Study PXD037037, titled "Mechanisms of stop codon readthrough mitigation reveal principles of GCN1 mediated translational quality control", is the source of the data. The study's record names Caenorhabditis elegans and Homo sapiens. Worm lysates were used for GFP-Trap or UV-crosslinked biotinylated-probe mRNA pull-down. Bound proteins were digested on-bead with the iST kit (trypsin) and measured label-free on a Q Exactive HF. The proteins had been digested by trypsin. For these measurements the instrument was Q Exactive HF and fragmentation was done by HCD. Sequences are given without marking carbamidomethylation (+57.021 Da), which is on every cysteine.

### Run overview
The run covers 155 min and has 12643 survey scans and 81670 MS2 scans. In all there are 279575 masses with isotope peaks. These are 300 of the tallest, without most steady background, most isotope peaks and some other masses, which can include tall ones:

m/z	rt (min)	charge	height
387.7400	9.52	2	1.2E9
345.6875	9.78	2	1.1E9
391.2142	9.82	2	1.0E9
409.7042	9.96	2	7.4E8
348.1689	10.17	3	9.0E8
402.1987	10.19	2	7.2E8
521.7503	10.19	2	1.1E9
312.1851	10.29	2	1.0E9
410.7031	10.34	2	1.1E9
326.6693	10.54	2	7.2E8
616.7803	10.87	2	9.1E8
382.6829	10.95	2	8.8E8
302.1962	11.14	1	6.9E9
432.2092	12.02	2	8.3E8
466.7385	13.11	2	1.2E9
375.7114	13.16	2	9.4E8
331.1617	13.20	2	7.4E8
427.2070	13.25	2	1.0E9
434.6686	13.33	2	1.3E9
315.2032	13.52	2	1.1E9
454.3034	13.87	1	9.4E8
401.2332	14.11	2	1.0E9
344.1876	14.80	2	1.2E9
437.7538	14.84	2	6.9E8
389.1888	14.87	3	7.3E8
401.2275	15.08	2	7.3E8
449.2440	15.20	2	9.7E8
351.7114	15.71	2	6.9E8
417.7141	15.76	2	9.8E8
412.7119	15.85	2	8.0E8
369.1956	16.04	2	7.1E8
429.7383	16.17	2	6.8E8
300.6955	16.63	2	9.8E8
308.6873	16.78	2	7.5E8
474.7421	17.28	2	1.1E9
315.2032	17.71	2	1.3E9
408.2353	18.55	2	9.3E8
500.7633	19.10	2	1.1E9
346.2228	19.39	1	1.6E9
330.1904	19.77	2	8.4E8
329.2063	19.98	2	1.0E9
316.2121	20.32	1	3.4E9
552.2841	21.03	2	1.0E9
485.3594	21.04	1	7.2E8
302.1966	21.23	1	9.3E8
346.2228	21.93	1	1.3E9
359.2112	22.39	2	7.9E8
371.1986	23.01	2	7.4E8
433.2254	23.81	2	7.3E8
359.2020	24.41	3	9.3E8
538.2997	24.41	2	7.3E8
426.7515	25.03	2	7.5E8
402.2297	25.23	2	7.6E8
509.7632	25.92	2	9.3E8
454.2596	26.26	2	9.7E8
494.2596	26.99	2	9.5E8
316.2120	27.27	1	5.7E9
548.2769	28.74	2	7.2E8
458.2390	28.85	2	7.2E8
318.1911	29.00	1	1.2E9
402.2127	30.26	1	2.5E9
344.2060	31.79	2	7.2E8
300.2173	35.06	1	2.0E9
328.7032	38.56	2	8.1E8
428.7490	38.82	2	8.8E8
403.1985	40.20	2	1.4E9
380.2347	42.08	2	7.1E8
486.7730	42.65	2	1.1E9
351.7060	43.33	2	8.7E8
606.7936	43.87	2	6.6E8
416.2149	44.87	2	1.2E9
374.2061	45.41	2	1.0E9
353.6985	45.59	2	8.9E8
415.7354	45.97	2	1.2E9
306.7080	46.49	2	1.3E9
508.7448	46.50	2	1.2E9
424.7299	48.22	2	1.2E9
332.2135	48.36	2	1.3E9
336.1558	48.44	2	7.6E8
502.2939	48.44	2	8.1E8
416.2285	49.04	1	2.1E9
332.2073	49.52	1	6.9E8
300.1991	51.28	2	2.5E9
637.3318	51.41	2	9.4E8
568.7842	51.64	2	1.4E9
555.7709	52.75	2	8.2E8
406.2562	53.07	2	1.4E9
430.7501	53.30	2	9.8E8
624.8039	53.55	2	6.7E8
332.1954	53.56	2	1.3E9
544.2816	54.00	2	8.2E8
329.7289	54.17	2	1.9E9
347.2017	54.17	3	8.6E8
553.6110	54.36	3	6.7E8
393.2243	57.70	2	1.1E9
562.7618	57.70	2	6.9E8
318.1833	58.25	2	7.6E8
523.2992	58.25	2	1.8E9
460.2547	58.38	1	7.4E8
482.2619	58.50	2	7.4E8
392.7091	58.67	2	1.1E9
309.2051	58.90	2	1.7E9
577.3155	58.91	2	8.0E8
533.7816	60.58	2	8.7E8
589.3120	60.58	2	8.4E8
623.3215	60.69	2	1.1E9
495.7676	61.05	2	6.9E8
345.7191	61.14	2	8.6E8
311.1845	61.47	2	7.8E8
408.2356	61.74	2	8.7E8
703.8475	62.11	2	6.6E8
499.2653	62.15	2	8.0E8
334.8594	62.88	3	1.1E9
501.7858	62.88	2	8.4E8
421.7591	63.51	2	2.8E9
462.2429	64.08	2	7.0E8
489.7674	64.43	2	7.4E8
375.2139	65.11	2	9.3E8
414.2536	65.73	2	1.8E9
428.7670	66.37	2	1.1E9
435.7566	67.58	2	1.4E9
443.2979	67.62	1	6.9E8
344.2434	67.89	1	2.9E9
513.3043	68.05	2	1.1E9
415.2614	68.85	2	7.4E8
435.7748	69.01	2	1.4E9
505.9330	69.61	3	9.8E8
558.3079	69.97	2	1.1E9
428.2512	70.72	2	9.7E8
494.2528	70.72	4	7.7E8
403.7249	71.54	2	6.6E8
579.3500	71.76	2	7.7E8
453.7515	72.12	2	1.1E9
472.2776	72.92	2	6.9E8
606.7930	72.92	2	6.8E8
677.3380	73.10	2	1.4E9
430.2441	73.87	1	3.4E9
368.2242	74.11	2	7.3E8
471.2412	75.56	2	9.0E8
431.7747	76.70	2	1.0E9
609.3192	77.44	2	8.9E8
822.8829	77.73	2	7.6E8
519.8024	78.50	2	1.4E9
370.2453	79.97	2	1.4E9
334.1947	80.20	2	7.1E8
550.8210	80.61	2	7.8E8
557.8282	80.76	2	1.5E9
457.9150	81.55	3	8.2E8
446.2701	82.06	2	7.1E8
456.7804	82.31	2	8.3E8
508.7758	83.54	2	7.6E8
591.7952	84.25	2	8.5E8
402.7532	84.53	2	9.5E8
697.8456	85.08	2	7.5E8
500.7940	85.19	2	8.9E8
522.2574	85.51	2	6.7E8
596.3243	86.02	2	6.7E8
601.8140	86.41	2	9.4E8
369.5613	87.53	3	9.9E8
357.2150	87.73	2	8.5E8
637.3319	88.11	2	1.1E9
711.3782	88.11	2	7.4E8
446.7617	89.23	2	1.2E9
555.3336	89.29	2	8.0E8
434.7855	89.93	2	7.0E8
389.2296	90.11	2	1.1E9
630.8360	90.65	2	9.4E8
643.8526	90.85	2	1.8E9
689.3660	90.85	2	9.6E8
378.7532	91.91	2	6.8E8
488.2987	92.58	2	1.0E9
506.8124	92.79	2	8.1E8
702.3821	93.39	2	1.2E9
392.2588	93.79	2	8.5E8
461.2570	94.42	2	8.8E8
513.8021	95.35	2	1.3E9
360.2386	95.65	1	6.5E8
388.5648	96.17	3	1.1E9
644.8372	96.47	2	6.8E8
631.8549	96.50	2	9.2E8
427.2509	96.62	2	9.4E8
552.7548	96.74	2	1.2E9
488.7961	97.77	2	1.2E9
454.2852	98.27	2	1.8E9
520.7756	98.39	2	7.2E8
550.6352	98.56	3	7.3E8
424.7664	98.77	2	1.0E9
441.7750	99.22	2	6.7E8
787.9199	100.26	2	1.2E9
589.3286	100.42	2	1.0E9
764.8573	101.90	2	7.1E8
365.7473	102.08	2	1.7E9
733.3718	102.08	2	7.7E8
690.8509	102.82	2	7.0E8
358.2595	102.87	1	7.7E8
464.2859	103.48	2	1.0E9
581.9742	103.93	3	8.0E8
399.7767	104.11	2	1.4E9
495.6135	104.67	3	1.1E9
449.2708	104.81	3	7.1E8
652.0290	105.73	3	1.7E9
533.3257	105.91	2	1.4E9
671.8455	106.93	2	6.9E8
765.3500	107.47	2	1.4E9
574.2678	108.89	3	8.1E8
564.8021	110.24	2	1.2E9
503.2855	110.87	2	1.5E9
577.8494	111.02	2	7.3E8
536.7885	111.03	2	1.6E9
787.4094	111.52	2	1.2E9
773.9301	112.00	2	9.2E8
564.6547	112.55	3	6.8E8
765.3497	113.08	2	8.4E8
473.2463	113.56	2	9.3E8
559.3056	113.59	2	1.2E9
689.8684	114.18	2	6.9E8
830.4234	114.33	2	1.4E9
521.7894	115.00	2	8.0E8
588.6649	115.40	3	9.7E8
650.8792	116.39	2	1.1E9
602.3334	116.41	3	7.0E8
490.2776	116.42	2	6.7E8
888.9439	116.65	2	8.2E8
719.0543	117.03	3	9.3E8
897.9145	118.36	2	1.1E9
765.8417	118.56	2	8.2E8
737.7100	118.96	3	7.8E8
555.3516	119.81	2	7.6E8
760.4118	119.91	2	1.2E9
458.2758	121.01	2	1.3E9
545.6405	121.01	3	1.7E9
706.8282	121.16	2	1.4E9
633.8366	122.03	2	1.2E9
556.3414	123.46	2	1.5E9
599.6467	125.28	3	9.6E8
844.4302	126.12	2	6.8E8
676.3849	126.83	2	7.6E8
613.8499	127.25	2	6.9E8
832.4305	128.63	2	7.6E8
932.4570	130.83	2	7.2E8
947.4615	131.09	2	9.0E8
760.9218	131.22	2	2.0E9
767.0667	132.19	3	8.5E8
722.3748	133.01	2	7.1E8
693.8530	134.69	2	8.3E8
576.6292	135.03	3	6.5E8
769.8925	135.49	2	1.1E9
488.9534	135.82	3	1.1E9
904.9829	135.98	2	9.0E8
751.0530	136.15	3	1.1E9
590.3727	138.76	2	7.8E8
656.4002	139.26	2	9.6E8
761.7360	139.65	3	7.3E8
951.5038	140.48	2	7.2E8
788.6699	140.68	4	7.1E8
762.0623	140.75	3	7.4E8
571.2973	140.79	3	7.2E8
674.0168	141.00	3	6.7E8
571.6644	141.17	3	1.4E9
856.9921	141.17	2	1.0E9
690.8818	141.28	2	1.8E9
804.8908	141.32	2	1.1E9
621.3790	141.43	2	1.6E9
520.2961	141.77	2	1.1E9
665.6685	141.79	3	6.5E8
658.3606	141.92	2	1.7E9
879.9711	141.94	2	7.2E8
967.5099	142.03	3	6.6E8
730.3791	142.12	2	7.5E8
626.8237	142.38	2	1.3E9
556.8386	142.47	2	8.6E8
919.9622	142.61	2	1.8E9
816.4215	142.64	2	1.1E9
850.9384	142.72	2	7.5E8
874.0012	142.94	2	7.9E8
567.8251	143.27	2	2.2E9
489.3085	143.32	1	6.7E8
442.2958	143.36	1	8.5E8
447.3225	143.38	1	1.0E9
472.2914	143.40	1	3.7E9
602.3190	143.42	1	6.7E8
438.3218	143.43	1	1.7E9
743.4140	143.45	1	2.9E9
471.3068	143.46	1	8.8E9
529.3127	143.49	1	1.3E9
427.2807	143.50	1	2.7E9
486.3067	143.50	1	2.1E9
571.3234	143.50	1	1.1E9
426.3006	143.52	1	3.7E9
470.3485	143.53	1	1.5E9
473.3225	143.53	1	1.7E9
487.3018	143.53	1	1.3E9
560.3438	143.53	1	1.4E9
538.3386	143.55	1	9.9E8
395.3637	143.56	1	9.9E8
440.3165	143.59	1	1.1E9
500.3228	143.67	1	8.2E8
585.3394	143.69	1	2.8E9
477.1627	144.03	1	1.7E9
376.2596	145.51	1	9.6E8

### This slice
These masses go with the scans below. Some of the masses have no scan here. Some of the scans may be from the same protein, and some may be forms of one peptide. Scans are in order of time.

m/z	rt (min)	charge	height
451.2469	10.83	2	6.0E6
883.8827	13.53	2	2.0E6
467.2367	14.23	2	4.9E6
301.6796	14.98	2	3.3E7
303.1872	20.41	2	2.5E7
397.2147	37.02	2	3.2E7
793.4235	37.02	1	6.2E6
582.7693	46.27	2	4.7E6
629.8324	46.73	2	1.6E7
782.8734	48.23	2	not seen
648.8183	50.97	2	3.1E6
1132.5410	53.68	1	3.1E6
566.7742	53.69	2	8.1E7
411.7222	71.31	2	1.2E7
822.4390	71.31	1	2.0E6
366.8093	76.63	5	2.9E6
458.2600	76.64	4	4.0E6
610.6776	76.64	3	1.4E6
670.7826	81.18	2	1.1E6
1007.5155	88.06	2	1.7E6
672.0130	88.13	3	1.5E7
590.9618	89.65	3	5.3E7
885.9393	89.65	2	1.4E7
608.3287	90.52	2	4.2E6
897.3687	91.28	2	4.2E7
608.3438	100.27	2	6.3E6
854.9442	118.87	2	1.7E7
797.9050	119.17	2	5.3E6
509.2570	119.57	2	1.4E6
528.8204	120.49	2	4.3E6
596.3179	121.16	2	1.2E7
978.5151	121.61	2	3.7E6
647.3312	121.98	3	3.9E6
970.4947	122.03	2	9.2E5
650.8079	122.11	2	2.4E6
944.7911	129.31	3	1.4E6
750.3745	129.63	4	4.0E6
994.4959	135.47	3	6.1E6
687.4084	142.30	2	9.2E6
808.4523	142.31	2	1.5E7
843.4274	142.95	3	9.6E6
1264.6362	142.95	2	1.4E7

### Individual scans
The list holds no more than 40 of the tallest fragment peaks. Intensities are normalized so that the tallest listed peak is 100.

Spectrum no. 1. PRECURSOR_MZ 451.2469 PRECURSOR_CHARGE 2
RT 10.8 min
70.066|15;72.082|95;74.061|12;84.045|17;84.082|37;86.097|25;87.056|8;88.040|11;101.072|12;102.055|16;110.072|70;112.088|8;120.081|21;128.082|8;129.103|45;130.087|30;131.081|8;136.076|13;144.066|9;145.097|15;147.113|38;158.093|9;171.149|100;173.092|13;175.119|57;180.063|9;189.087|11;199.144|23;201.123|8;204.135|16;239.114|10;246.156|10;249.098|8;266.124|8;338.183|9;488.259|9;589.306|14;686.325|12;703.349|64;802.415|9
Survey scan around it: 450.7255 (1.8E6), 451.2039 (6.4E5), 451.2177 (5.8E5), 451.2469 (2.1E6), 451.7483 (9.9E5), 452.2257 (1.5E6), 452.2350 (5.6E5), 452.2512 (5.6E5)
Likeliest peptide: VVNTNQAR (very strong, 99%)
What each peak is: a2+ (171.15) | imm(V) (72.08) | y6+ (703.35) | y1+ (175.12) | b2+ (199.14) | imm(Q-NH3) (84.05) | y5+ (589.31) | imm(Q) (101.07) | imm(T) (74.06) | y6-NH3+ (686.33) | y2+ (246.16) | y4+ (488.26) | y1-NH3+ (158.09) | y7+ (802.42) | imm(N) (87.06) | imm(R-NH3) (112.09)

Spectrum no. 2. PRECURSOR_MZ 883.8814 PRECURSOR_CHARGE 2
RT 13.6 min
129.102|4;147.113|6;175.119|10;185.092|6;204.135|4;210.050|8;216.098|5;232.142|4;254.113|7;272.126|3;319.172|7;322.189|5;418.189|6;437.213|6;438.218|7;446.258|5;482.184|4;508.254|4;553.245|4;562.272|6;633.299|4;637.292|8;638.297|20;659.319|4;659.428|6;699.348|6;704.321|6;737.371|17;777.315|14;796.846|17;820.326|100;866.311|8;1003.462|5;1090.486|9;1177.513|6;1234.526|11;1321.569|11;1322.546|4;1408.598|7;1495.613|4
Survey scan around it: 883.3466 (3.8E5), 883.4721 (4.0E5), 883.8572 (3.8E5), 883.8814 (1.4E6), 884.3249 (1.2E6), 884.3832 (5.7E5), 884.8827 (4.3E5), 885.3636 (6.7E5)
Likeliest peptide: SSPSSSGSSGQNAANESGR (very strong, 99%)
What each peak is: y17++ (796.85) | y14+ (1321.57) | y13+ (1234.53) | y1+ (175.12) | y11+ (1090.49) | y3+ (319.17) | y15+ (1408.60) | b3-H2O+ (254.11) | y7+ (704.32) | y12+ (1177.51) | y10+ (1003.46) | y2+ (232.14) | y16+ (1495.61) | y6+ (633.30) | b3+ (272.13)

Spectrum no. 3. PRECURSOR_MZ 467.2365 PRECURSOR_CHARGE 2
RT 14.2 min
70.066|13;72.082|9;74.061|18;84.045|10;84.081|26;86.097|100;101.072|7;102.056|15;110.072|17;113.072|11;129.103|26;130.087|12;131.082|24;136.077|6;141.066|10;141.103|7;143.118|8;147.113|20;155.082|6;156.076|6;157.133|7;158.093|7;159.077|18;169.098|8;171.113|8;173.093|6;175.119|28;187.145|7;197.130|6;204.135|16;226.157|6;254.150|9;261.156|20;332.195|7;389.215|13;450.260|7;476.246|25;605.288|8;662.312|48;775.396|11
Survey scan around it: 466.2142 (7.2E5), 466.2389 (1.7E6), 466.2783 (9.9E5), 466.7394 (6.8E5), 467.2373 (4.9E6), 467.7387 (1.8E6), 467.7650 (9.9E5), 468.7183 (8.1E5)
Likeliest peptide: GTLGESGAGGK (very strong, 99%)
What each peak is: imm(L/I) (86.10) | y8+ (662.31) | y1-H2O+ (129.10) | imm(K-NH3) (84.08) | y6+ (476.25) | a2+ (131.08) | y1+ (147.11) | y3+ (261.16) | imm(T) (74.06) | b2+ (159.08) | y2+ (204.14) | imm(E) (102.06) | y5+ (389.22) | y1-NH3+ (130.09) | y9+ (775.40) | imm(E-H2O) (84.05) | b2-H2O+ (141.07) | b3-H2O+ (254.15) | int LG (171.11) | y7+ (605.29) | int LG-CO (143.12) | y4+ (332.20)

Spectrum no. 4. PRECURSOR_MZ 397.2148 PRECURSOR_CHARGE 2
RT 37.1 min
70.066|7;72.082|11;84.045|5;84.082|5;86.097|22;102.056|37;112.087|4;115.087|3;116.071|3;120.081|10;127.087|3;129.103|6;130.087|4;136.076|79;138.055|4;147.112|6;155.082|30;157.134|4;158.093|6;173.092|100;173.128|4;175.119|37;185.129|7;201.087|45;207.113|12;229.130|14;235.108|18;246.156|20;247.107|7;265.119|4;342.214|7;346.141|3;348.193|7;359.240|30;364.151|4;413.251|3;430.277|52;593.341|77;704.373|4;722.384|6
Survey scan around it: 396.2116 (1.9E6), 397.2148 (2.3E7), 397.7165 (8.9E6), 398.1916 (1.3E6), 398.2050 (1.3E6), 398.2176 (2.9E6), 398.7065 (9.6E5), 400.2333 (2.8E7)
Likeliest peptide: AEYALAR (very strong, 99%)
What each peak is: a2+ (173.09) | imm(Y) (136.08) | y5+ (593.34) | y4+ (430.28) | b2+ (201.09) | imm(E) (102.06) | y1+ (175.12) | y3+ (359.24) | imm(L/I) (86.10) | y2+ (246.16) | int YA (235.11) | y2-NH3+ (229.13) | int YA-CO (207.11) | y3-NH3+ (342.21) | int YAL (348.19) | int AL (185.13) | y1-NH3+ (158.09) | y6+ (722.38) | imm(E-H2O) (84.05) | int AL-CO (157.13) | imm(R-NH3) (112.09) | y6-H2O+ (704.37) | b3+ (364.15) | y4-NH3+ (413.25) | b3-H2O+ (346.14)

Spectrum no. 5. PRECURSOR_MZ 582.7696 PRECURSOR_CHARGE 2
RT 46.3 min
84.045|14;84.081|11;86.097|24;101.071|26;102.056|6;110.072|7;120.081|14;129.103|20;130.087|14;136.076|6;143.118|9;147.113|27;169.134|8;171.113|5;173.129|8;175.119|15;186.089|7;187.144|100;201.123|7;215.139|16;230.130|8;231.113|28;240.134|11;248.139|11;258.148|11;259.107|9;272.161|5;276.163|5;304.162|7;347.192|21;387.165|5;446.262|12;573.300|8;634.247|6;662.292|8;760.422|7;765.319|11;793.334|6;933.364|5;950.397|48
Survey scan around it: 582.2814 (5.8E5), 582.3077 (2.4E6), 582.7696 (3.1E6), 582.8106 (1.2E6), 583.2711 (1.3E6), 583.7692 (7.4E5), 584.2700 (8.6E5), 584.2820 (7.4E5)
Likeliest peptide: TLGQNW(diox)EER (strong, 85%)
What each peak is: a2+ (187.14) | y7+ (950.40) | imm(Q) (101.07) | imm(L/I) (86.10) | b2+ (215.14) | y1+ (175.12) | imm(E-H2O) (84.05) | y5+ (765.32) | int LG-CO (143.12) | y2+ (304.16) | int GQ (186.09) | imm(E) (102.06) | y4-NH3+ (634.25) | y7-NH3+ (933.36) | int LG (171.11) | b3+ (272.16)

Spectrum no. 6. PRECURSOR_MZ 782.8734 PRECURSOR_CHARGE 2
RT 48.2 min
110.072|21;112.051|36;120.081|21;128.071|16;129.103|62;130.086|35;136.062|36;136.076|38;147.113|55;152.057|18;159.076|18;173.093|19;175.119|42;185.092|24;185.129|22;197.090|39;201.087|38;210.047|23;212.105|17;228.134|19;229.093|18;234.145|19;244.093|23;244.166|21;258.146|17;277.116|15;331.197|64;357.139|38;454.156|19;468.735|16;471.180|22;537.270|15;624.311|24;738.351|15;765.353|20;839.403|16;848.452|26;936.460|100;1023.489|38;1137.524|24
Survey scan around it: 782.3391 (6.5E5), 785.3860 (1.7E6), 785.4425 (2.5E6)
Likeliest peptide: EALNNSPSQSSFQR (very strong, 99%)
What each peak is: y8+ (936.46) | y1+ (175.12) | b2+ (201.09) | y9+ (1023.49) | y10+ (1137.52) | y5+ (624.31) | imm(F) (120.08) | a2+ (173.09) | y7+ (839.40) | y8++ (468.74)

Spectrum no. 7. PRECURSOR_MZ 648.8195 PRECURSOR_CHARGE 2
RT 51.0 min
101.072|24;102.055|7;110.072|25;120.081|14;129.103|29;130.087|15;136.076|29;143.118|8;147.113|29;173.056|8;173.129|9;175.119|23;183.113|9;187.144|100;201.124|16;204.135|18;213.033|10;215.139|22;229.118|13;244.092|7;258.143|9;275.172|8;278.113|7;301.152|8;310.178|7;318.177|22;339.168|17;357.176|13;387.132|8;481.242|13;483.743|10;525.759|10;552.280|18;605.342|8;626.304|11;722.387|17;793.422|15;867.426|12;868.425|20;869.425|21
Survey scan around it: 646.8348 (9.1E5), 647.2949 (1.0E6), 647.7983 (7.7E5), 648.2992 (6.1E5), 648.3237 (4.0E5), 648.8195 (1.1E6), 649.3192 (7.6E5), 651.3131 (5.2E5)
Likeliest peptide: LDQM(ox)AGLAYNGK (very strong, 99%)
What each peak is: imm(Y) (136.08) | y1-H2O+ (129.10) | y1+ (147.11) | imm(Q) (101.07) | y3+ (318.18) | y2+ (204.14) | y5+ (552.28) | b3-H2O+ (339.17) | y7+ (722.39) | a2+ (201.12) | y1-NH3+ (130.09) | y8+ (793.42) | y4+ (481.24) | b2+ (229.12) | b3+ (357.18) | y3-NH3+ (301.15)

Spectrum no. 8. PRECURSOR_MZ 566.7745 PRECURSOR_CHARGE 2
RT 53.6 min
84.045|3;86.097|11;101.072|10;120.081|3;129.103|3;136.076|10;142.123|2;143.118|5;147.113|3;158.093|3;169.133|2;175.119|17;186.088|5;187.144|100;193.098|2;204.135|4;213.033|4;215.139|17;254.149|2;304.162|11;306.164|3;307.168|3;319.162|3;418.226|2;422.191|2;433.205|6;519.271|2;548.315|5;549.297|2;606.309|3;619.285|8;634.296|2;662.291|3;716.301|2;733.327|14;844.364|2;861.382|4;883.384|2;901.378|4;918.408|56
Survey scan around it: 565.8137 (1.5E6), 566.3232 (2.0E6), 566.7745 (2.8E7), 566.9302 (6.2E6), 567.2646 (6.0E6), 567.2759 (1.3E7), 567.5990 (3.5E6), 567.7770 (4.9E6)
Relative to scan 5, the neutral mass is about 31.99 Da lighter. Recurring here: that scan's b2+, y1+ and y2+. Shifted by that mass: scan 5's y5+ to 733.33, y7+ to 918.41.
Likeliest peptide: TLGQNWEER (very strong, 99%)
What each peak is: a2+ (187.14) | y7+ (918.41) | b2+ (215.14) | y1+ (175.12) | y5+ (733.33) | y2+ (304.16) | imm(L/I) (86.10) | imm(Q) (101.07) | y4+ (619.29) | y3+ (433.21) | int GQ (186.09) | y7-NH3+ (901.38) | y6+ (861.38) | y1-NH3+ (158.09) | imm(E-H2O) (84.05) | y6-H2O++ (422.19) | y6-NH3+ (844.36) | y5-NH3+ (716.30) | b3-H2O+ (254.15)

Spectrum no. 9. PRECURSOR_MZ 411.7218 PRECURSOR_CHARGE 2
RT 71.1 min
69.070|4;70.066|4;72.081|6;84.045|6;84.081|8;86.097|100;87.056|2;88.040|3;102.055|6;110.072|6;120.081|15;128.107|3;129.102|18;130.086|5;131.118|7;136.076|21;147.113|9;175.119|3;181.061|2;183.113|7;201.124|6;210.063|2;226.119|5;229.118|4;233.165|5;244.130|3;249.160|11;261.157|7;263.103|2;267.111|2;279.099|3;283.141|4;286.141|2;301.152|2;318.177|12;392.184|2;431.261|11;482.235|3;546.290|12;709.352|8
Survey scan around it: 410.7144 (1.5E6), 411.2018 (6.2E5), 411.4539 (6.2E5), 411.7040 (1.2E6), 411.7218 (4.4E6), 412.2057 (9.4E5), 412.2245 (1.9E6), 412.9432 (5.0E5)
Likeliest peptide: IYDIGNK (very strong, 99%)
What each peak is: imm(L/I) (86.10) | imm(Y) (136.08) | y1-H2O+ (129.10) | y5+ (546.29) | y3+ (318.18) | a2+ (249.16) | y4+ (431.26) | y1+ (147.11) | y6+ (709.35) | imm(K-NH3) (84.08) | y2+ (261.16) | int DI-CO (201.12) | y1-NH3+ (130.09) | int DI (229.12) | y2-NH3+ (244.13) | imm(D) (88.04) | int YD (279.10) | imm(N) (87.06) | int DIG (286.14) | y3-NH3+ (301.15) | b3+ (392.18)

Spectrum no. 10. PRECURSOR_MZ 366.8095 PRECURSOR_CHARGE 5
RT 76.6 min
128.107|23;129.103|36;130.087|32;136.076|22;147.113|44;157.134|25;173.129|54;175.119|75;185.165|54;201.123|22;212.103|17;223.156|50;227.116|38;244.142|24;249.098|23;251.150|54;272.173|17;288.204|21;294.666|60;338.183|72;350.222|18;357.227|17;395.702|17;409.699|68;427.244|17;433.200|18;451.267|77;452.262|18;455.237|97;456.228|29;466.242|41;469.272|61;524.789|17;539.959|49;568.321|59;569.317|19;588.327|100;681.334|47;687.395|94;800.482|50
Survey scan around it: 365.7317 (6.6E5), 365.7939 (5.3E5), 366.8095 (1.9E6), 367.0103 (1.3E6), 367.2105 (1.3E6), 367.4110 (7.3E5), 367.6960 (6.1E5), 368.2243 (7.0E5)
Likeliest peptide: VLSRPNPEHLVHIYR (very strong, 99%)
What each peak is: y4+ (588.33) | int SRPN (455.24) | y5+ (687.40) | y3+ (451.27) | y1+ (175.12) | y2+ (338.18) | y7++ (469.27) | y4++ (294.67) | a2+ (185.17) | int LS-CO (173.13) | int HL (251.15) | int HL-CO (223.16) | y6+ (800.48) | y13+++ (539.96) | int SR (244.14) | int LS (201.12) | imm(Y) (136.08) | int HLV (350.22) | y8-H2O++ (524.79) | int PN (212.10) | int LSR (357.23)

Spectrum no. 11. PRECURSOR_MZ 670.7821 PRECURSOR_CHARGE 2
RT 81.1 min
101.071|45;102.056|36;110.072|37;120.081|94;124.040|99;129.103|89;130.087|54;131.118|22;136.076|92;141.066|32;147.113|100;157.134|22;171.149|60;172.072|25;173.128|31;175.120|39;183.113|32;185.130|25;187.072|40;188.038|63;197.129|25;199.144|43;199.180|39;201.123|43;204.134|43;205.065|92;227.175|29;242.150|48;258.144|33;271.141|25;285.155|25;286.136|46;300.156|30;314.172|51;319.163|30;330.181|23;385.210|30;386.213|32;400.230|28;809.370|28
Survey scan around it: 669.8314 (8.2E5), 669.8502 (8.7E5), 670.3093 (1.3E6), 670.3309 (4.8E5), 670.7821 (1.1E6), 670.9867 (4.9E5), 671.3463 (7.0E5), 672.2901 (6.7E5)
Likeliest peptide: not identified

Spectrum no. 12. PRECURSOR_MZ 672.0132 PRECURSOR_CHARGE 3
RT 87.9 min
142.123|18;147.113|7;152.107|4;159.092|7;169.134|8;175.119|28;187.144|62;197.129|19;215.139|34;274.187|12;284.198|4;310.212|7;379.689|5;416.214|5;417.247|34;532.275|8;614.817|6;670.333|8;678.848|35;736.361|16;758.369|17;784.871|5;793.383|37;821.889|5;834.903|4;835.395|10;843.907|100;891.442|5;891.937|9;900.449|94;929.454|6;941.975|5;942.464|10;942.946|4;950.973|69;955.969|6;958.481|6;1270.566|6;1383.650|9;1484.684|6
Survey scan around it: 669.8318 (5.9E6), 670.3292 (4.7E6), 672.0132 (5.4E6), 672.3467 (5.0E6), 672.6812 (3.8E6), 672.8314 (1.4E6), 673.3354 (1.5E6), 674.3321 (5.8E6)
Likeliest peptide: ITITNDQNRLSPEDIER (very strong, 99%)
What each peak is: y14++ (843.91) | b8+ (900.45) | y16++ (950.97) | a2+ (187.14) | y13++ (793.38) | y11++ (678.85) | b2+ (215.14) | y3+ (417.25) | y1+ (175.12) | b2-H2O+ (197.13) | y6+ (758.37) | y12++ (736.36) | y14-NH3++ (835.40) | y16-NH3++ (942.46) | y15-NH3++ (891.94) | y4+ (532.28) | y11-NH3++ (670.33) | b3-H2O+ (310.21) | y8+ (958.48) | y10++ (614.82) | y16-H2O++ (941.98) | y15-H2O++ (891.44) | y6++ (379.69) | y13-NH3++ (784.87) | y14-H2O++ (834.90)

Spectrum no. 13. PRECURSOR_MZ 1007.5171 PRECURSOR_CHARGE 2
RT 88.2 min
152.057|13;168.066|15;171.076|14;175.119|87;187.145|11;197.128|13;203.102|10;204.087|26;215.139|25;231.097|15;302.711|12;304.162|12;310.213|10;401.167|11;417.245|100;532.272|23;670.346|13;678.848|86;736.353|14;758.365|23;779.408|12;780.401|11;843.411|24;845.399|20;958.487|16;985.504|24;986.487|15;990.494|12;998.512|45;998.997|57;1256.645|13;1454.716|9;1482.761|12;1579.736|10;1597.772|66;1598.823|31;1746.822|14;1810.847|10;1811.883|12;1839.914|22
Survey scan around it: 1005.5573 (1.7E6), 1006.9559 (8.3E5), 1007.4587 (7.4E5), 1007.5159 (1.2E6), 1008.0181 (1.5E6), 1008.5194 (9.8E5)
The same neutral mass as scan 12, at another charge and at about the same time. Shared peaks include that scan's b2+, y1+, y3+, y4+, y6+, y8+, y11++ and y12++.
Likeliest peptide: ITITNDQNRLSPEDIER (very strong, 99%)
What each peak is: y3+ (417.25) | y1+ (175.12) | y11++ (678.85) | b14+ (1597.77) | precursor-NH3++ (999.00) | precursor-H2O++ (998.51) | b2+ (215.14) | y4+ (532.27) | y6+ (758.37) | b16+ (1839.91) | y7+ (845.40) | y8+ (958.49) | y12++ (736.35) | b2-H2O+ (197.13) | b11+ (1256.65) | b13+ (1482.76) | y2+ (304.16) | a2+ (187.15) | b3-H2O+ (310.21)

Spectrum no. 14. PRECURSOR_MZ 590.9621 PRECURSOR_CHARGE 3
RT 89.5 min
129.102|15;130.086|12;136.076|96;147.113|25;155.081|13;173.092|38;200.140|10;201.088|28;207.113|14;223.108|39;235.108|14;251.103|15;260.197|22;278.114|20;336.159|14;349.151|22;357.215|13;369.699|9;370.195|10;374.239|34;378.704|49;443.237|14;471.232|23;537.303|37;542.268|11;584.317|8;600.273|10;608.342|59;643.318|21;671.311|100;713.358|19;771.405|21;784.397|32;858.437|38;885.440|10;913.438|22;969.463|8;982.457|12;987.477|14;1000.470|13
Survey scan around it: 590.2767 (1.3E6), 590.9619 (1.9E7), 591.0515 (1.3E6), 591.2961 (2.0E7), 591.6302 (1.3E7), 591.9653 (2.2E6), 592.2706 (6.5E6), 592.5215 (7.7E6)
Likeliest peptide: AEARNELESYAYNLK (very strong, 99%)
What each peak is: b6+ (671.31) | imm(Y) (136.08) | y5+ (608.34) | int SY-CO (223.11) | a2+ (173.09) | y7+ (858.44) | y4+ (537.30) | y3+ (374.24) | b7+ (784.40) | b2+ (201.09) | y1+ (147.11) | int EARN (471.23) | int AYN (349.15) | b8+ (913.44) | y2+ (260.20) | y6+ (771.41) | a6+ (643.32) | int YN (278.11) | int SY (251.10) | y1-H2O+ (129.10) | y8+ (987.48) | b6++ (336.16) | int YA (235.11) | int YA-CO (207.11) | y3-NH3+ (357.22) | b9+ (1000.47) | y1-NH3+ (130.09) | b9-H2O+ (982.46) | b5+ (542.27) | a8+ (885.44) | y8-H2O+ (969.46)

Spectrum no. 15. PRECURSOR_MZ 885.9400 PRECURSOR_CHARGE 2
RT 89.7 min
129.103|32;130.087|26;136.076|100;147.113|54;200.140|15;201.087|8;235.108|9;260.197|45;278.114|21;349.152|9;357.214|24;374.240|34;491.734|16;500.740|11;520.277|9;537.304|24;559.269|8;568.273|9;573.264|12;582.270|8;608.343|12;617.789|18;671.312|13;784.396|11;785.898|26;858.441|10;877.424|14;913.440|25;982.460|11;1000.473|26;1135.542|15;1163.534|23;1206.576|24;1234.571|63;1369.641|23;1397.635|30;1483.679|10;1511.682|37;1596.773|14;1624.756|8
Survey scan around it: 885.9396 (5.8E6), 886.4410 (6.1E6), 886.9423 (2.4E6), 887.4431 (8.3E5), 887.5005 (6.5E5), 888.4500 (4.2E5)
The same neutral mass as scan 14, in a different charge state and at about the same time. Shared peaks include scan 14's b8+, b9+, y1+, y2+, y3+, y4+, y5+ and y7+.
Likeliest peptide: AEARNELESYAYNLK (very strong, 99%)
What each peak is: imm(Y) (136.08) | b11+ (1234.57) | y1+ (147.11) | y2+ (260.20) | b13+ (1511.68) | y3+ (374.24) | y1-H2O+ (129.10) | b12+ (1397.64) | y1-NH3+ (130.09) | b9+ (1000.47) | y13++ (785.90) | b8+ (913.44) | a11+ (1206.58) | y3-NH3+ (357.21) | y4+ (537.30) | a12+ (1369.64) | b10+ (1163.53) | int YN (278.11) | b11++ (617.79) | b9-H2O++ (491.73) | a10+ (1135.54) | a14+ (1596.77) | precursor-NH3++ (877.42) | b6+ (671.31) | y5+ (608.34) | b10-H2O++ (573.26) | b9++ (500.74) | b9-H2O+ (982.46) | b7+ (784.40) | a13+ (1483.68) | y7+ (858.44) | int YA (235.11) | int AYN (349.15) | y4-NH3+ (520.28) | b10++ (582.27) | b14+ (1624.76) | b2+ (201.09)

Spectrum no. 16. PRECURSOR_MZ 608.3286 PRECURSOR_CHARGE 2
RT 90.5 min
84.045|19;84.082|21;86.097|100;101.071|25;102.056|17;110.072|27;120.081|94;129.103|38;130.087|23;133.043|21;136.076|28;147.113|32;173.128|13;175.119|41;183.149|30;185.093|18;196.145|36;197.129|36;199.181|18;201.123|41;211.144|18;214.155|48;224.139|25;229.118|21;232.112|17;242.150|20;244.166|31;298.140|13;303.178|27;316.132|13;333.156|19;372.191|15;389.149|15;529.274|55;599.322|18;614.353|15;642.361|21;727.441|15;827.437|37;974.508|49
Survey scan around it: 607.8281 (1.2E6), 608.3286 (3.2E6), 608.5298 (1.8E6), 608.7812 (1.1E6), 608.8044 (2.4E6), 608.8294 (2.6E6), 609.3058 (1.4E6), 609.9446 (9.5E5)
Likeliest peptide: QLFGQLPEQR (very strong, 99%)
What each peak is: imm(L/I) (86.10) | imm(F) (120.08) | y4+ (529.27) | y8+ (974.51) | a2+ (214.16) | y1+ (175.12) | y7+ (827.44) | int LP-CO (183.15) | y2+ (303.18) | b2-H2O+ (224.14) | a1+ (101.07) | y5+ (642.36) | b2+ (242.15) | imm(E-H2O) (84.05) | int FGQ (333.16) | int LP (211.14) | precursor-H2O++ (599.32) | imm(E) (102.06) | b3-NH3+ (372.19)

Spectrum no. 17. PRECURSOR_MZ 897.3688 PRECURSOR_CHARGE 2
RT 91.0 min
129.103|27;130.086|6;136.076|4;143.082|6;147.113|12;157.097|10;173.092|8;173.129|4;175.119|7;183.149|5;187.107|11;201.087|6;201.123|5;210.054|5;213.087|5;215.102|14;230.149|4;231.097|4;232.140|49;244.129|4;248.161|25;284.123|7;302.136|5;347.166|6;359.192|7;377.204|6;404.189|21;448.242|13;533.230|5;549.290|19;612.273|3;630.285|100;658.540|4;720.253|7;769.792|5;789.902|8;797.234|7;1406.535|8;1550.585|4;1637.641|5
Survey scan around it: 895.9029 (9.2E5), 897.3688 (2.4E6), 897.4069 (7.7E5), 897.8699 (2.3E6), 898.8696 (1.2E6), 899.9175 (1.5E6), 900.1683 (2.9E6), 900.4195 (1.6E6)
Likeliest peptide: no reliable match

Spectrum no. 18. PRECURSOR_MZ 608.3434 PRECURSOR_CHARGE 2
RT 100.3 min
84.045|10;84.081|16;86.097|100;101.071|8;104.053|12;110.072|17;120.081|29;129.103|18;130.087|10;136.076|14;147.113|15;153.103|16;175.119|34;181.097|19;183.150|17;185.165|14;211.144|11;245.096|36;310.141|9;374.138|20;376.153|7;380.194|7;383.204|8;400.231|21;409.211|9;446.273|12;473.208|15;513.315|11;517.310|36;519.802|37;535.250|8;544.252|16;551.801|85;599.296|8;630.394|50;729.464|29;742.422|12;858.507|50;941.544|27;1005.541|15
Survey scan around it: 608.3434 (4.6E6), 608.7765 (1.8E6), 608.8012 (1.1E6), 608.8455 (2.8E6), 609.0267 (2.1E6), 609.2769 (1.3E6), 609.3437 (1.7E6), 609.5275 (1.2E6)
Likeliest peptide: IPM(ox)EVIAAVTR (very strong, 99%)
What each peak is: imm(L/I) (86.10) | y10++ (551.80) | y6+ (630.39) | y8+ (858.51) | y10-CH4SO++ (519.80) | y5+ (517.31) | int PM(ox) (245.10) | y1+ (175.12) | y7+ (729.46) | y9-CH4SO+ (941.54) | int PM(ox)E (374.14) | a2+ (183.15) | y9+ (1005.54) | int PM(ox)EV (473.21) | imm(M) (104.05) | y4+ (446.27) | b2+ (211.14) | imm(E-H2O) (84.05) | int M(ox)EV (376.15)

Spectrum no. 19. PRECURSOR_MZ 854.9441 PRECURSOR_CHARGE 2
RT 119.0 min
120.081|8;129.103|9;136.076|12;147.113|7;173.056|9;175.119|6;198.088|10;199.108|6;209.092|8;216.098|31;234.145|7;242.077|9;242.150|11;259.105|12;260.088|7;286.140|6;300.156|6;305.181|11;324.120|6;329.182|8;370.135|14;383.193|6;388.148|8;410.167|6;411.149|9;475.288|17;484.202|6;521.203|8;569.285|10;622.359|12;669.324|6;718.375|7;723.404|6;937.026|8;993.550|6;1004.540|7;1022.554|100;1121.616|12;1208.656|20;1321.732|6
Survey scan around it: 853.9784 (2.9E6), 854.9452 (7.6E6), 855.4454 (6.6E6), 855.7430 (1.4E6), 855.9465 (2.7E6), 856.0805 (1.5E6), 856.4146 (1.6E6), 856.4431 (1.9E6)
Likeliest peptide: GDSQLSVPTTTFGIASK (very strong, 99%)
What each peak is: y10+ (1022.55) | int SQ (216.10) | y12+ (1208.66) | y5+ (475.29) | b4-H2O+ (370.14) | y6+ (622.36) | y11+ (1121.62) | y3+ (305.18) | int QL (242.15) | int SQ-H2O (198.09) | b2+ (173.06) | b3-H2O+ (242.08) | y1-H2O+ (129.10) | int SQL (329.18) | imm(F) (120.08) | b4+ (388.15) | y1+ (147.11) | y10-H2O+ (1004.54) | b3+ (260.09) | y2+ (234.15) | y7+ (723.40) | int PTT (300.16) | int PT (199.11) | b5-NH3+ (484.20) | b7-H2O+ (669.32) | y13+ (1321.73)

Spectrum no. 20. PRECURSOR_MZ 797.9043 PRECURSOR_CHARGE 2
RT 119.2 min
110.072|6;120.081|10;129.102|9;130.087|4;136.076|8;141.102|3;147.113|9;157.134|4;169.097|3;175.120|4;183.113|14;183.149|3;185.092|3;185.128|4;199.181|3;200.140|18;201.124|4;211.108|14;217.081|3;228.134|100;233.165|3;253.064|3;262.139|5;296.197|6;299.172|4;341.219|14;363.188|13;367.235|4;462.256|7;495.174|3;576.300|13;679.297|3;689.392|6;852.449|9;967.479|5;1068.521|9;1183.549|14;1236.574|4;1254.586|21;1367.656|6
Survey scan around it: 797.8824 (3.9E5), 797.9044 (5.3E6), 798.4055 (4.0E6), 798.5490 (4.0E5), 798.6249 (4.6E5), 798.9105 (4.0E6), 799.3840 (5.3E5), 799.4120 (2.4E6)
Likeliest peptide: LNIADTDYLNVTDK (very strong, 99%)
What each peak is: b2+ (228.13) | y11+ (1254.59) | a2+ (200.14) | b3+ (341.22) | b2-NH3+ (211.11) | int VT-H2O (183.11) | y10+ (1183.55) | y5+ (576.30) | y3+ (363.19) | y7+ (852.45) | y9+ (1068.52) | y1-H2O+ (129.10) | y1+ (147.11) | imm(Y) (136.08) | y4+ (462.26) | y8+ (967.48) | y2+ (262.14) | int IA-CO (157.13) | y11-H2O+ (1236.57) | y1-NH3+ (130.09) | int VT (201.12) | int NIA (299.17) | int IA (185.13) | int DT (217.08) | int DTDY (495.17)

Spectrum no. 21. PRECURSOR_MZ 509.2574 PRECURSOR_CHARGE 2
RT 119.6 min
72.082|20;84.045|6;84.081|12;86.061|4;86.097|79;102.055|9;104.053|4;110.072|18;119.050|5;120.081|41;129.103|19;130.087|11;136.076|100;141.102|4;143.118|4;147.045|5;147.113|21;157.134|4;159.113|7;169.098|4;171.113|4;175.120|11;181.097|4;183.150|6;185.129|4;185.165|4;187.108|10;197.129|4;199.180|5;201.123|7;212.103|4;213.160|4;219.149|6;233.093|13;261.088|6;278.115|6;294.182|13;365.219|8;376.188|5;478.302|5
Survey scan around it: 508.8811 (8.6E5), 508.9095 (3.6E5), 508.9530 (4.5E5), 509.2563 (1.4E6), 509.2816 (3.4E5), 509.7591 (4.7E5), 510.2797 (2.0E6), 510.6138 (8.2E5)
Likeliest peptide: YNFDLAFK (very strong, 99%)
What each peak is: imm(Y) (136.08) | imm(L/I) (86.10) | imm(F) (120.08) | y1+ (147.11) | y1-H2O+ (129.10) | y2+ (294.18) | imm(K-NH3) (84.08) | y1-NH3+ (130.09) | y3+ (365.22) | b2+ (278.12) | b2-NH3+ (261.09) | int FDL (376.19) | y4+ (478.30) | int LA-CO (157.13) | int LA (185.13)

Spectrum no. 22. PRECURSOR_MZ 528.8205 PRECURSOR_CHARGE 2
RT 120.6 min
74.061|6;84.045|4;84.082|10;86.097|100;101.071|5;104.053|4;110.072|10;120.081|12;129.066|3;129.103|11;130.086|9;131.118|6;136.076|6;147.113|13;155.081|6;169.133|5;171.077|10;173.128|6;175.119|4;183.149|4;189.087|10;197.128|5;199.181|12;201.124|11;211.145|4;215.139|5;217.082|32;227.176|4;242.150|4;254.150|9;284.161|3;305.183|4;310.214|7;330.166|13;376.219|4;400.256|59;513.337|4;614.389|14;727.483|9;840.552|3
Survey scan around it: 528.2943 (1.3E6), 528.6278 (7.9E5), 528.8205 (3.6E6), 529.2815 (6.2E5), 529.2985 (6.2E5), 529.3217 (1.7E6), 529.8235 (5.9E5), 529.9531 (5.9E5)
Likeliest peptide: TDLITIPGVK (very strong, 99%)
What each peak is: imm(L/I) (86.10) | y4+ (400.26) | b2+ (217.08) | y6+ (614.39) | y1+ (147.11) | b3+ (330.17) | int LI-CO (199.18) | y1-H2O+ (129.10) | a2+ (189.09) | imm(K-NH3) (84.08) | int PGV (254.15) | y1-NH3+ (130.09) | int PG (155.08) | a1+ (74.06) | int IT-H2O (197.13) | int IT (215.14) | int IP (211.15) | y5+ (513.34) | int IP-CO (183.15) | int LI (227.18) | y8+ (840.55)

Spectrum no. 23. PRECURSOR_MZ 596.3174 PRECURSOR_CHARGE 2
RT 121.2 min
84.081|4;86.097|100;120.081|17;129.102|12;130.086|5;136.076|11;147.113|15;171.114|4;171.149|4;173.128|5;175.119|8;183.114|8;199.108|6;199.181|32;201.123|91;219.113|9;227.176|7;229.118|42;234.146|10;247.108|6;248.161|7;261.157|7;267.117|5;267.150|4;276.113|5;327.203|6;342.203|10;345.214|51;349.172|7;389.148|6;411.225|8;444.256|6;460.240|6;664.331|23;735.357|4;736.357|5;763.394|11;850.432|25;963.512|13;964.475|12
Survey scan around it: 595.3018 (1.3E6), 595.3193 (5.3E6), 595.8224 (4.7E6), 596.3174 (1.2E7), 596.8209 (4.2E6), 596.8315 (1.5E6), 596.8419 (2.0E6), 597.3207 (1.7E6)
Likeliest peptide: DIISVGFDPTK (very strong, 99%)
What each peak is: imm(L/I) (86.10) | a2+ (201.12) | y3+ (345.21) | b2+ (229.12) | int II-CO (199.18) | y8+ (850.43) | y6+ (664.33) | imm(F) (120.08) | y1+ (147.11) | y9+ (963.51) | y1-H2O+ (129.10) | y7+ (763.39) | b3+ (342.20) | b4-H2O+ (411.23) | int II (227.18) | y2+ (248.16) | int PT (199.11) | y4+ (460.24) | y3-H2O+ (327.20) | y1-NH3+ (130.09) | int PT-CO (171.11) | imm(K-NH3) (84.08)

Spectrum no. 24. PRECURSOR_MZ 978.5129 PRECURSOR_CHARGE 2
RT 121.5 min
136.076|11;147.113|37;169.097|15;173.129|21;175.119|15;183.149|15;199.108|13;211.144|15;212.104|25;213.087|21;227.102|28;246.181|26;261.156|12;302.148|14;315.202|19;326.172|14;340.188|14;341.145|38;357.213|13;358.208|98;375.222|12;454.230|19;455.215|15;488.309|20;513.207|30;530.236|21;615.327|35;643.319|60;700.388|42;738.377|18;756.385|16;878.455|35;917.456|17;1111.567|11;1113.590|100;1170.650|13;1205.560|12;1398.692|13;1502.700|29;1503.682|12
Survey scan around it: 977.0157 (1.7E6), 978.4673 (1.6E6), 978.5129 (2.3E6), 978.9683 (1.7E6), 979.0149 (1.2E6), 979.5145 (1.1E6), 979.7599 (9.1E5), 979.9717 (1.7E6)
Likeliest peptide: SIPGFGGNIPVGTGASSVPNK (strong, 90%)
What each peak is: y12+ (1113.59) | y3+ (358.21) | y1+ (147.11) | y19++ (878.46) | a2+ (173.13) | int PGFGGN (530.24) | int PGF (302.15) | y2+ (261.16)

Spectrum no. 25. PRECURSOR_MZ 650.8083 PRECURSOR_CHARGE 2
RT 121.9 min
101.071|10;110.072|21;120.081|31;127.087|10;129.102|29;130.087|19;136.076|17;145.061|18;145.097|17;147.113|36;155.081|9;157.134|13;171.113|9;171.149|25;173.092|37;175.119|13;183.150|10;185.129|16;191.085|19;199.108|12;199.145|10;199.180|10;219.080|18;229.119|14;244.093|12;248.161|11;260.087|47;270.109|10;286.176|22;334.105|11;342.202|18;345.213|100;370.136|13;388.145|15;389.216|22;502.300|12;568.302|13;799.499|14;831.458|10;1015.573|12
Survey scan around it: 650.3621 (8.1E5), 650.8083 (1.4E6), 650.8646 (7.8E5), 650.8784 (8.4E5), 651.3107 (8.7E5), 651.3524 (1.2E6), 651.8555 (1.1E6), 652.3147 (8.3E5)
Likeliest peptide: M(ox)ADWLFQVM(ox)K (strong, 90%)
What each peak is: y1+ (147.11) | imm(F) (120.08) | y1-H2O+ (129.10) | a2+ (191.09) | y1-NH3+ (130.09) | b2+ (219.08) | b3+ (334.11) | imm(Q) (101.07) | b3-CH4SO+ (270.11) | b2-CH4SO+ (155.08)
Another precursor seems to contribute: TAIAIDTIINQK, 2+, precursor 650.88. Ions: b2+ (173.09) | b3+ (286.18) | y3+ (389.22) | y4+ (502.30) | y7+ (831.46) | y9+ (1015.57)

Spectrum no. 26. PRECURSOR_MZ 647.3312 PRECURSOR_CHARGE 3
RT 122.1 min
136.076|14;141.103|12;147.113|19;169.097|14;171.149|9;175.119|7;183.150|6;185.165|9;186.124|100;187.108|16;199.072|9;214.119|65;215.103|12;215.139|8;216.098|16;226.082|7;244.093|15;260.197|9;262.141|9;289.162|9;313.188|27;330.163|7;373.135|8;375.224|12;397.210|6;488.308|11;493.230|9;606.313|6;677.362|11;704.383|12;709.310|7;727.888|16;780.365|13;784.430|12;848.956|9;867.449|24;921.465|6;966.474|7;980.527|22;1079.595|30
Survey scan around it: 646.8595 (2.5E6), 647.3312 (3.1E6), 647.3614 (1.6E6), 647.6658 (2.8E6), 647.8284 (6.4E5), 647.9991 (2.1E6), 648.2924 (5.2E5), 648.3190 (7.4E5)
Likeliest peptide: NEELTYLRPDSFTNLK (strong, 90%)
What each peak is: y1+ (147.11) | a2+ (216.10) | y12++ (727.89) | b2+ (244.09) | imm(Y) (136.08) | y13++ (784.43) | y11++ (677.36) | y14++ (848.96) | y2+ (260.20) | b3+ (373.14) | b2-H2O+ (226.08) | y8+ (921.47)
Another precursor seems to contribute: NVVLYSEILDK, 2+, precursor 646.86. Ions: b2+ (214.12) | y2+ (262.14) | b3+ (313.19) | y3+ (375.22) | y4+ (488.31) | y6+ (704.38) | y7+ (867.45) | y8+ (980.53) | y9+ (1079.60)

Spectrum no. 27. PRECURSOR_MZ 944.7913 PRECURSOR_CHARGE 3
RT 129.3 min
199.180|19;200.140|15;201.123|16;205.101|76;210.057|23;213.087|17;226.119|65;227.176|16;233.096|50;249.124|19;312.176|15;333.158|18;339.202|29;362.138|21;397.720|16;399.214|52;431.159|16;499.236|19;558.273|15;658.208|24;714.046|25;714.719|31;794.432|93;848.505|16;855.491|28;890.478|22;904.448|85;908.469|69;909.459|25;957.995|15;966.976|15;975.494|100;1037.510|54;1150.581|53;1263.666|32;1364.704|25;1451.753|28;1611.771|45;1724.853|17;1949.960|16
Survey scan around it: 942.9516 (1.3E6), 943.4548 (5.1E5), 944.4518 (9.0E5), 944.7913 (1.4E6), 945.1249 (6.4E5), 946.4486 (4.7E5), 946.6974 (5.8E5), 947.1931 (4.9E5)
Likeliest peptide: TMESTFGQPQLCSTLLENPQAVSHR picked at isotope +1 (very strong, 99%)
What each peak is: y17++ (975.49) | y7+ (794.43) | a2+ (205.10) | y8+ (908.47) | int QP (226.12) | y9+ (1037.51) | y10+ (1150.58) | y3+ (399.21) | b2+ (233.10) | y14+ (1611.77) | y11+ (1263.67) | int PQL (339.20) | y13+ (1451.75) | y12+ (1364.70) | b3+ (362.14) | int LL-CO (199.18) | int TF (249.12) | y15+ (1724.85) | y7++ (397.72) | b4-H2O+ (431.16) | int LL (227.18) | y17+ (1949.96) | y17-NH3++ (966.98) | y2+ (312.18)

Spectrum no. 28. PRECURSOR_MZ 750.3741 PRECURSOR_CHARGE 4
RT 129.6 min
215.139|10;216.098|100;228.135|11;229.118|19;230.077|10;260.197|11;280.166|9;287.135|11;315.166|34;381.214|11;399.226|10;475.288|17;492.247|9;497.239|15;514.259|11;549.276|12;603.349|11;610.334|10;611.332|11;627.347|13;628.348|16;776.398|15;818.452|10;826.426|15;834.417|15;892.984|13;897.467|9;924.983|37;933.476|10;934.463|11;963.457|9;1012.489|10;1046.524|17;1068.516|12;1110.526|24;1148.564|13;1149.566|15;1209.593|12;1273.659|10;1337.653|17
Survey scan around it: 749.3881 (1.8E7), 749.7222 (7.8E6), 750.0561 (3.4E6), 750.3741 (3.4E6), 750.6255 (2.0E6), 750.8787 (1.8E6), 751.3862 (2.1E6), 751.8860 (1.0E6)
Likeliest peptide: SQVFSTAADNQPTVTIQVFEGERPM(ox)TK picked at isotope +1 (moderate, 70%) or SQVFSTAADNQPTVTIQVFEGERP(ox)MTK picked at isotope +1 (very weak, 10%)
What each peak is for the first candidate: b2+ (216.10) | y16++ (924.98) | b3+ (315.17) | y9+ (1110.53) | y9-CH4SO+ (1046.52) | y11+ (1337.65) | y13++ (776.40) | y7+ (834.42) | y16-CH4SO++ (892.98) | y10+ (1209.59) | int QV (228.14) | int DN (230.08) | y11-CH4SO+ (1273.66) | int PTVT (399.23) | int TI (215.14) | y8+ (963.46) | y4+ (492.25)

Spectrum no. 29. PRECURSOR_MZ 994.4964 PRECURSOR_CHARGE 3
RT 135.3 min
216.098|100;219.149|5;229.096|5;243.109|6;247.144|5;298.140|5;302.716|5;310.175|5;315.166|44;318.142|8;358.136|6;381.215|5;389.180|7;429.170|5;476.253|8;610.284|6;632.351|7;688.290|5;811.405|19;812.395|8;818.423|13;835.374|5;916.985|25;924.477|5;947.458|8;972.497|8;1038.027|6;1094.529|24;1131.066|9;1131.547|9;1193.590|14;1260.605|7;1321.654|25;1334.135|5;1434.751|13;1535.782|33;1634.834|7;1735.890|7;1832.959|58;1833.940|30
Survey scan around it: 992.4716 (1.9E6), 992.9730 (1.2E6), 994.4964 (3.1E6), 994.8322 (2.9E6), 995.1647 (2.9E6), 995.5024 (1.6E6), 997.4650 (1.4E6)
Likeliest peptide: SQVFSTAADNQPTVTIQVFEGERPMTK (very strong, 99%)
What each peak is: b2+ (216.10) | y16+ (1832.96) | b3+ (315.17) | y13+ (1535.78) | y11+ (1321.65) | y16++ (916.99) | y9+ (1094.53) | y10+ (1193.59) | y7+ (818.42) | y12+ (1434.75) | y20++ (1131.07) | y4+ (476.25) | y8+ (947.46) | y17-NH3++ (972.50) | y5+ (632.35) | y14+ (1634.83) | y15+ (1735.89) | y23++ (1260.61) | y18++ (1038.03) | int DNQ (358.14) | int NQ (243.11) | int VF-CO (219.15) | int ADNQ (429.17) | int VF (247.14) | y24++ (1334.14) | b3-NH3+ (298.14)

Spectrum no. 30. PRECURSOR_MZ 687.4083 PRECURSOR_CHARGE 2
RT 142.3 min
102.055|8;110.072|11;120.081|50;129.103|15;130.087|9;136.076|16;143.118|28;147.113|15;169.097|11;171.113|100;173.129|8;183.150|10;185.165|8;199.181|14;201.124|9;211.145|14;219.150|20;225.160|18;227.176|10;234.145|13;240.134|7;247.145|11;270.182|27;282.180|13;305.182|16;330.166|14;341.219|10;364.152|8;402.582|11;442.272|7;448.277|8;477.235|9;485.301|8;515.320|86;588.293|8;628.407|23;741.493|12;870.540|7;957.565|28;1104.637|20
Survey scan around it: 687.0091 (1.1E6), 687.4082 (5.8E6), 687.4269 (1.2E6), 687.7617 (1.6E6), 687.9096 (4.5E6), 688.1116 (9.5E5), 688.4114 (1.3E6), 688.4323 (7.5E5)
Likeliest peptide: VAVFSEILPLASK (very strong, 99%)
What each peak is: b2+ (171.11) | y5+ (515.32) | imm(F) (120.08) | a2+ (143.12) | y9+ (957.57) | b3+ (270.18) | y6+ (628.41) | y10+ (1104.64) | int VF-CO (219.15) | y3+ (305.18) | y1-H2O+ (129.10) | y1+ (147.11) | int IL-CO (199.18) | int SEI (330.17) | int LP (211.15) | y2+ (234.15) | int PLA (282.18) | y7+ (741.49) | int VF (247.15) | int LP-CO (183.15) | int IL (227.18) | y1-NH3+ (130.09) | int FSEI (477.24) | imm(E) (102.06) | int FSE (364.15)

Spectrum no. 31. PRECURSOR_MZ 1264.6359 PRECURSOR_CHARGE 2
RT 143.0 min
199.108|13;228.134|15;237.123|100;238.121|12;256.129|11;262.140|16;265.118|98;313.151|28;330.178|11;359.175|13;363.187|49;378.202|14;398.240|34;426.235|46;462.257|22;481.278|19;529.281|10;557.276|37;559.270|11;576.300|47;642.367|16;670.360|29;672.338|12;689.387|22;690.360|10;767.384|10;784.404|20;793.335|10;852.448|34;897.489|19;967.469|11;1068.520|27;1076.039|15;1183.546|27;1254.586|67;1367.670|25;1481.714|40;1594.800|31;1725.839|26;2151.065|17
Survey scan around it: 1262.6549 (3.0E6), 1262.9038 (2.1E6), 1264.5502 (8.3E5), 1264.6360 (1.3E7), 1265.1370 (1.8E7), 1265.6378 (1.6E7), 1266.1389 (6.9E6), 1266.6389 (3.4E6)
Compared with scan 20, this peptide measures about 933.46 Da heavier. The peaks in common include that scan's y2+, y3+, y4+, y7+, y8+, y9+, y10+ and y11+.
Likeliest peptide: TYLPTGGLMLNIADTDYLNVTDK (very strong, 99%)
What each peak is: a2+ (237.12) | b2+ (265.12) | y11+ (1254.59) | y3+ (363.19) | b5+ (576.30) | int PTGGL (426.24) | y13+ (1481.71) | int PTGGLM (557.28) | y7+ (852.45) | y14+ (1594.80) | int PTGG (313.15) | y10+ (1183.55) | y9+ (1068.52) | y15+ (1725.84) | y12+ (1367.67) | y4+ (462.26) | y6+ (689.39) | y20+ (2151.07) | y2+ (262.14) | y20++ (1076.04) | int LN (228.13) | b3+ (378.20) | int PT (199.11) | int MLN (359.18) | b7-H2O+ (672.34) | y8+ (967.47) | y5-NH3+ (559.27) | int PTG (256.13)

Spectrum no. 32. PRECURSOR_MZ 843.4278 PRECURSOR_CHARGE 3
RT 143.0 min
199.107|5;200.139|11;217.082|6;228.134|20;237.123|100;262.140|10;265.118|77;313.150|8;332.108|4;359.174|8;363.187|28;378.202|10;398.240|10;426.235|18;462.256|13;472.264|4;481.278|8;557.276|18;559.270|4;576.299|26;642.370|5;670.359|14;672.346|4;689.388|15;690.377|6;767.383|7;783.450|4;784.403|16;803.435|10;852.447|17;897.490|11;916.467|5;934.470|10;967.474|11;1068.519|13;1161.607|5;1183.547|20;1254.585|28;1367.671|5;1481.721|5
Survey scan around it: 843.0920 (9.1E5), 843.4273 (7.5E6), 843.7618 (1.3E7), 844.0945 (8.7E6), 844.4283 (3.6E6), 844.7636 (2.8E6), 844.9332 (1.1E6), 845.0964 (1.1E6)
The same neutral mass as scan 31, in a different charge state and at about the same time. The peaks in common include scan 31's y6+, y7+, y8+, y9+, y10+, y11+, y12+ and y13+.
Likeliest peptide: TYLPTGGLMLNIADTDYLNVTDK (very strong, 99%)
What each peak is: a2+ (237.12) | b2+ (265.12) | y11+ (1254.59) | y3+ (363.19) | b5+ (576.30) | y10+ (1183.55) | int LN (228.13) | int PTGGL (426.24) | int PTGGLM (557.28) | y7+ (852.45) | y6+ (689.39) | y9+ (1068.52) | y4+ (462.26) | y8+ (967.47) | int LN-CO (200.14) | y2+ (262.14) | b9+ (934.47) | b3+ (378.20) | b8+ (803.44) | int PTGG (313.15) | int MLN (359.17) | int DT (217.08) | y12+ (1367.67) | b9-H2O+ (916.47) | y13+ (1481.72) | int PT (199.11) | b11+ (1161.61) | y5-NH3+ (559.27) | int DTD (332.11)

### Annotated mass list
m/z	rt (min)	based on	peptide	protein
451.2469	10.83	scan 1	VVNTNQAR	wars-1
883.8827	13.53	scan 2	SSPSSSGSSGQNAANESGR	egg-6
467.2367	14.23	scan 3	GTLGESGAGGK	C24D10.6
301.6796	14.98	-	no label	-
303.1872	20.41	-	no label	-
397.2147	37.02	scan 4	AEYALAR	nduf-7
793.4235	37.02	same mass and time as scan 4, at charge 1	AEYALAR	nduf-7
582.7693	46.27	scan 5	TLGQNW(diox)EER	phb-2
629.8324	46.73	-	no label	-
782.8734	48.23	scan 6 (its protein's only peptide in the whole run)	EALNNSPSQSSFQR	pbo-4 (rests on one peptide)
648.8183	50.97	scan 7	LDQM(ox)AGLAYNGK	C44B7.5
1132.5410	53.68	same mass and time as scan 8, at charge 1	TLGQNWEER	phb-2
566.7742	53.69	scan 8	TLGQNWEER	phb-2
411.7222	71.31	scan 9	IYDIGNK	asp-6
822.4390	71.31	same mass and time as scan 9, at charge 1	IYDIGNK	asp-6
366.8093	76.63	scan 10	VLSRPNPEHLVHIYR	phb-2
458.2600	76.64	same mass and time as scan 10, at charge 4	VLSRPNPEHLVHIYR	phb-2
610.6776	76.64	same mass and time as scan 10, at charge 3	VLSRPNPEHLVHIYR	phb-2
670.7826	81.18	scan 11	no label	-
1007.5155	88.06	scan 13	ITITNDQNRLSPEDIER	hsp-3
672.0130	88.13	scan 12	ITITNDQNRLSPEDIER	hsp-3
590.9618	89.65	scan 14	AEARNELESYAYNLK	hsp-3
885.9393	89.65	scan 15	AEARNELESYAYNLK	hsp-3
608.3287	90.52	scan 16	QLFGQLPEQR	ntl-4
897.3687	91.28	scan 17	no label	-
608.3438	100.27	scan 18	IPM(ox)EVIAAVTR	egg-6
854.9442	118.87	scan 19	GDSQLSVPTTTFGIASK	asp-6
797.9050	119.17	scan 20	LNIADTDYLNVTDK	phb-2
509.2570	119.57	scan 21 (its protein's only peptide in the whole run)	YNFDLAFK	Calponin-homology (CH) domain-containing protein (G4SJU0) (rests on one peptide)
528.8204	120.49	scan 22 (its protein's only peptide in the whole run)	TDLITIPGVK	asp-14 (rests on one peptide)
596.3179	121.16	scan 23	DIISVGFDPTK	wars-1
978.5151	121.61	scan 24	SIPGFGGNIPVGTGASSVPNK	egg-6
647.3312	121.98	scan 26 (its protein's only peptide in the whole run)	NEELTYLRPDSFTNLK	mmab-1 (rests on one peptide)
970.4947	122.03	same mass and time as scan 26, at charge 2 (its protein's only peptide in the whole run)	NEELTYLRPDSFTNLK	mmab-1 (rests on one peptide)
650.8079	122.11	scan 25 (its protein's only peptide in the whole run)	M(ox)ADWLFQVM(ox)K	ost-1 (rests on one peptide)
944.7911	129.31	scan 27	TMESTFGQPQLCSTLLENPQAVSHR picked at isotope +1	egg-6
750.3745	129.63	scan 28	SQVFSTAADNQPTVTIQVFEGERPM(ox)TK picked at isotope +1 (site uncertain)	hsp-3
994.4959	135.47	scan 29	SQVFSTAADNQPTVTIQVFEGERPMTK	hsp-3
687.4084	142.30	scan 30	VAVFSEILPLASK	C24D10.6
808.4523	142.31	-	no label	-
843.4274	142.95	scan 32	TYLPTGGLMLNIADTDYLNVTDK	phb-2
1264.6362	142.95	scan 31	TYLPTGGLMLNIADTDYLNVTDK	phb-2

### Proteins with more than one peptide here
- Scans 1 and 23: 2 peptides of Tryptophan--tRNA ligase, cytoplasmic (wars-1, G5EDY2). These scans cover residues 170-180 and 204-211 of its 417 residues.
- Scans 2, 18, 24 and 27: 4 peptides of Leucine-rich repeat-containing protein egg-6 (egg-6, P90920). These scans cover residues 555-575, 762-772, 893-911 and 934-958 of its 961 residues.
- Scans 3 and 30: 2 peptides of CHCH domain-containing protein (C24D10.6, O44133). These scans cover residues 23-35 and 100-110 of its 161 residues.
- Scans 5, 8, 10, 20, 31 and 32: 4 peptides of Mitochondrial prohibitin complex protein 2 (phb-2, P50093). These scans cover residues 107-130 and 270-292 of its 294 residues.
- Scans 9 and 19: 2 peptides of Aspartic protease 6 (asp-6, O01530). These scans cover residues 151-167 and 373-379 of its 389 residues.
- Scans 12, 13, 14, 15, 28 and 29: 3 peptides of Heat shock 70 kDa protein C (hsp-3, P27420). These scans cover residues 453-479, 529-545 and 564-578 of its 661 residues.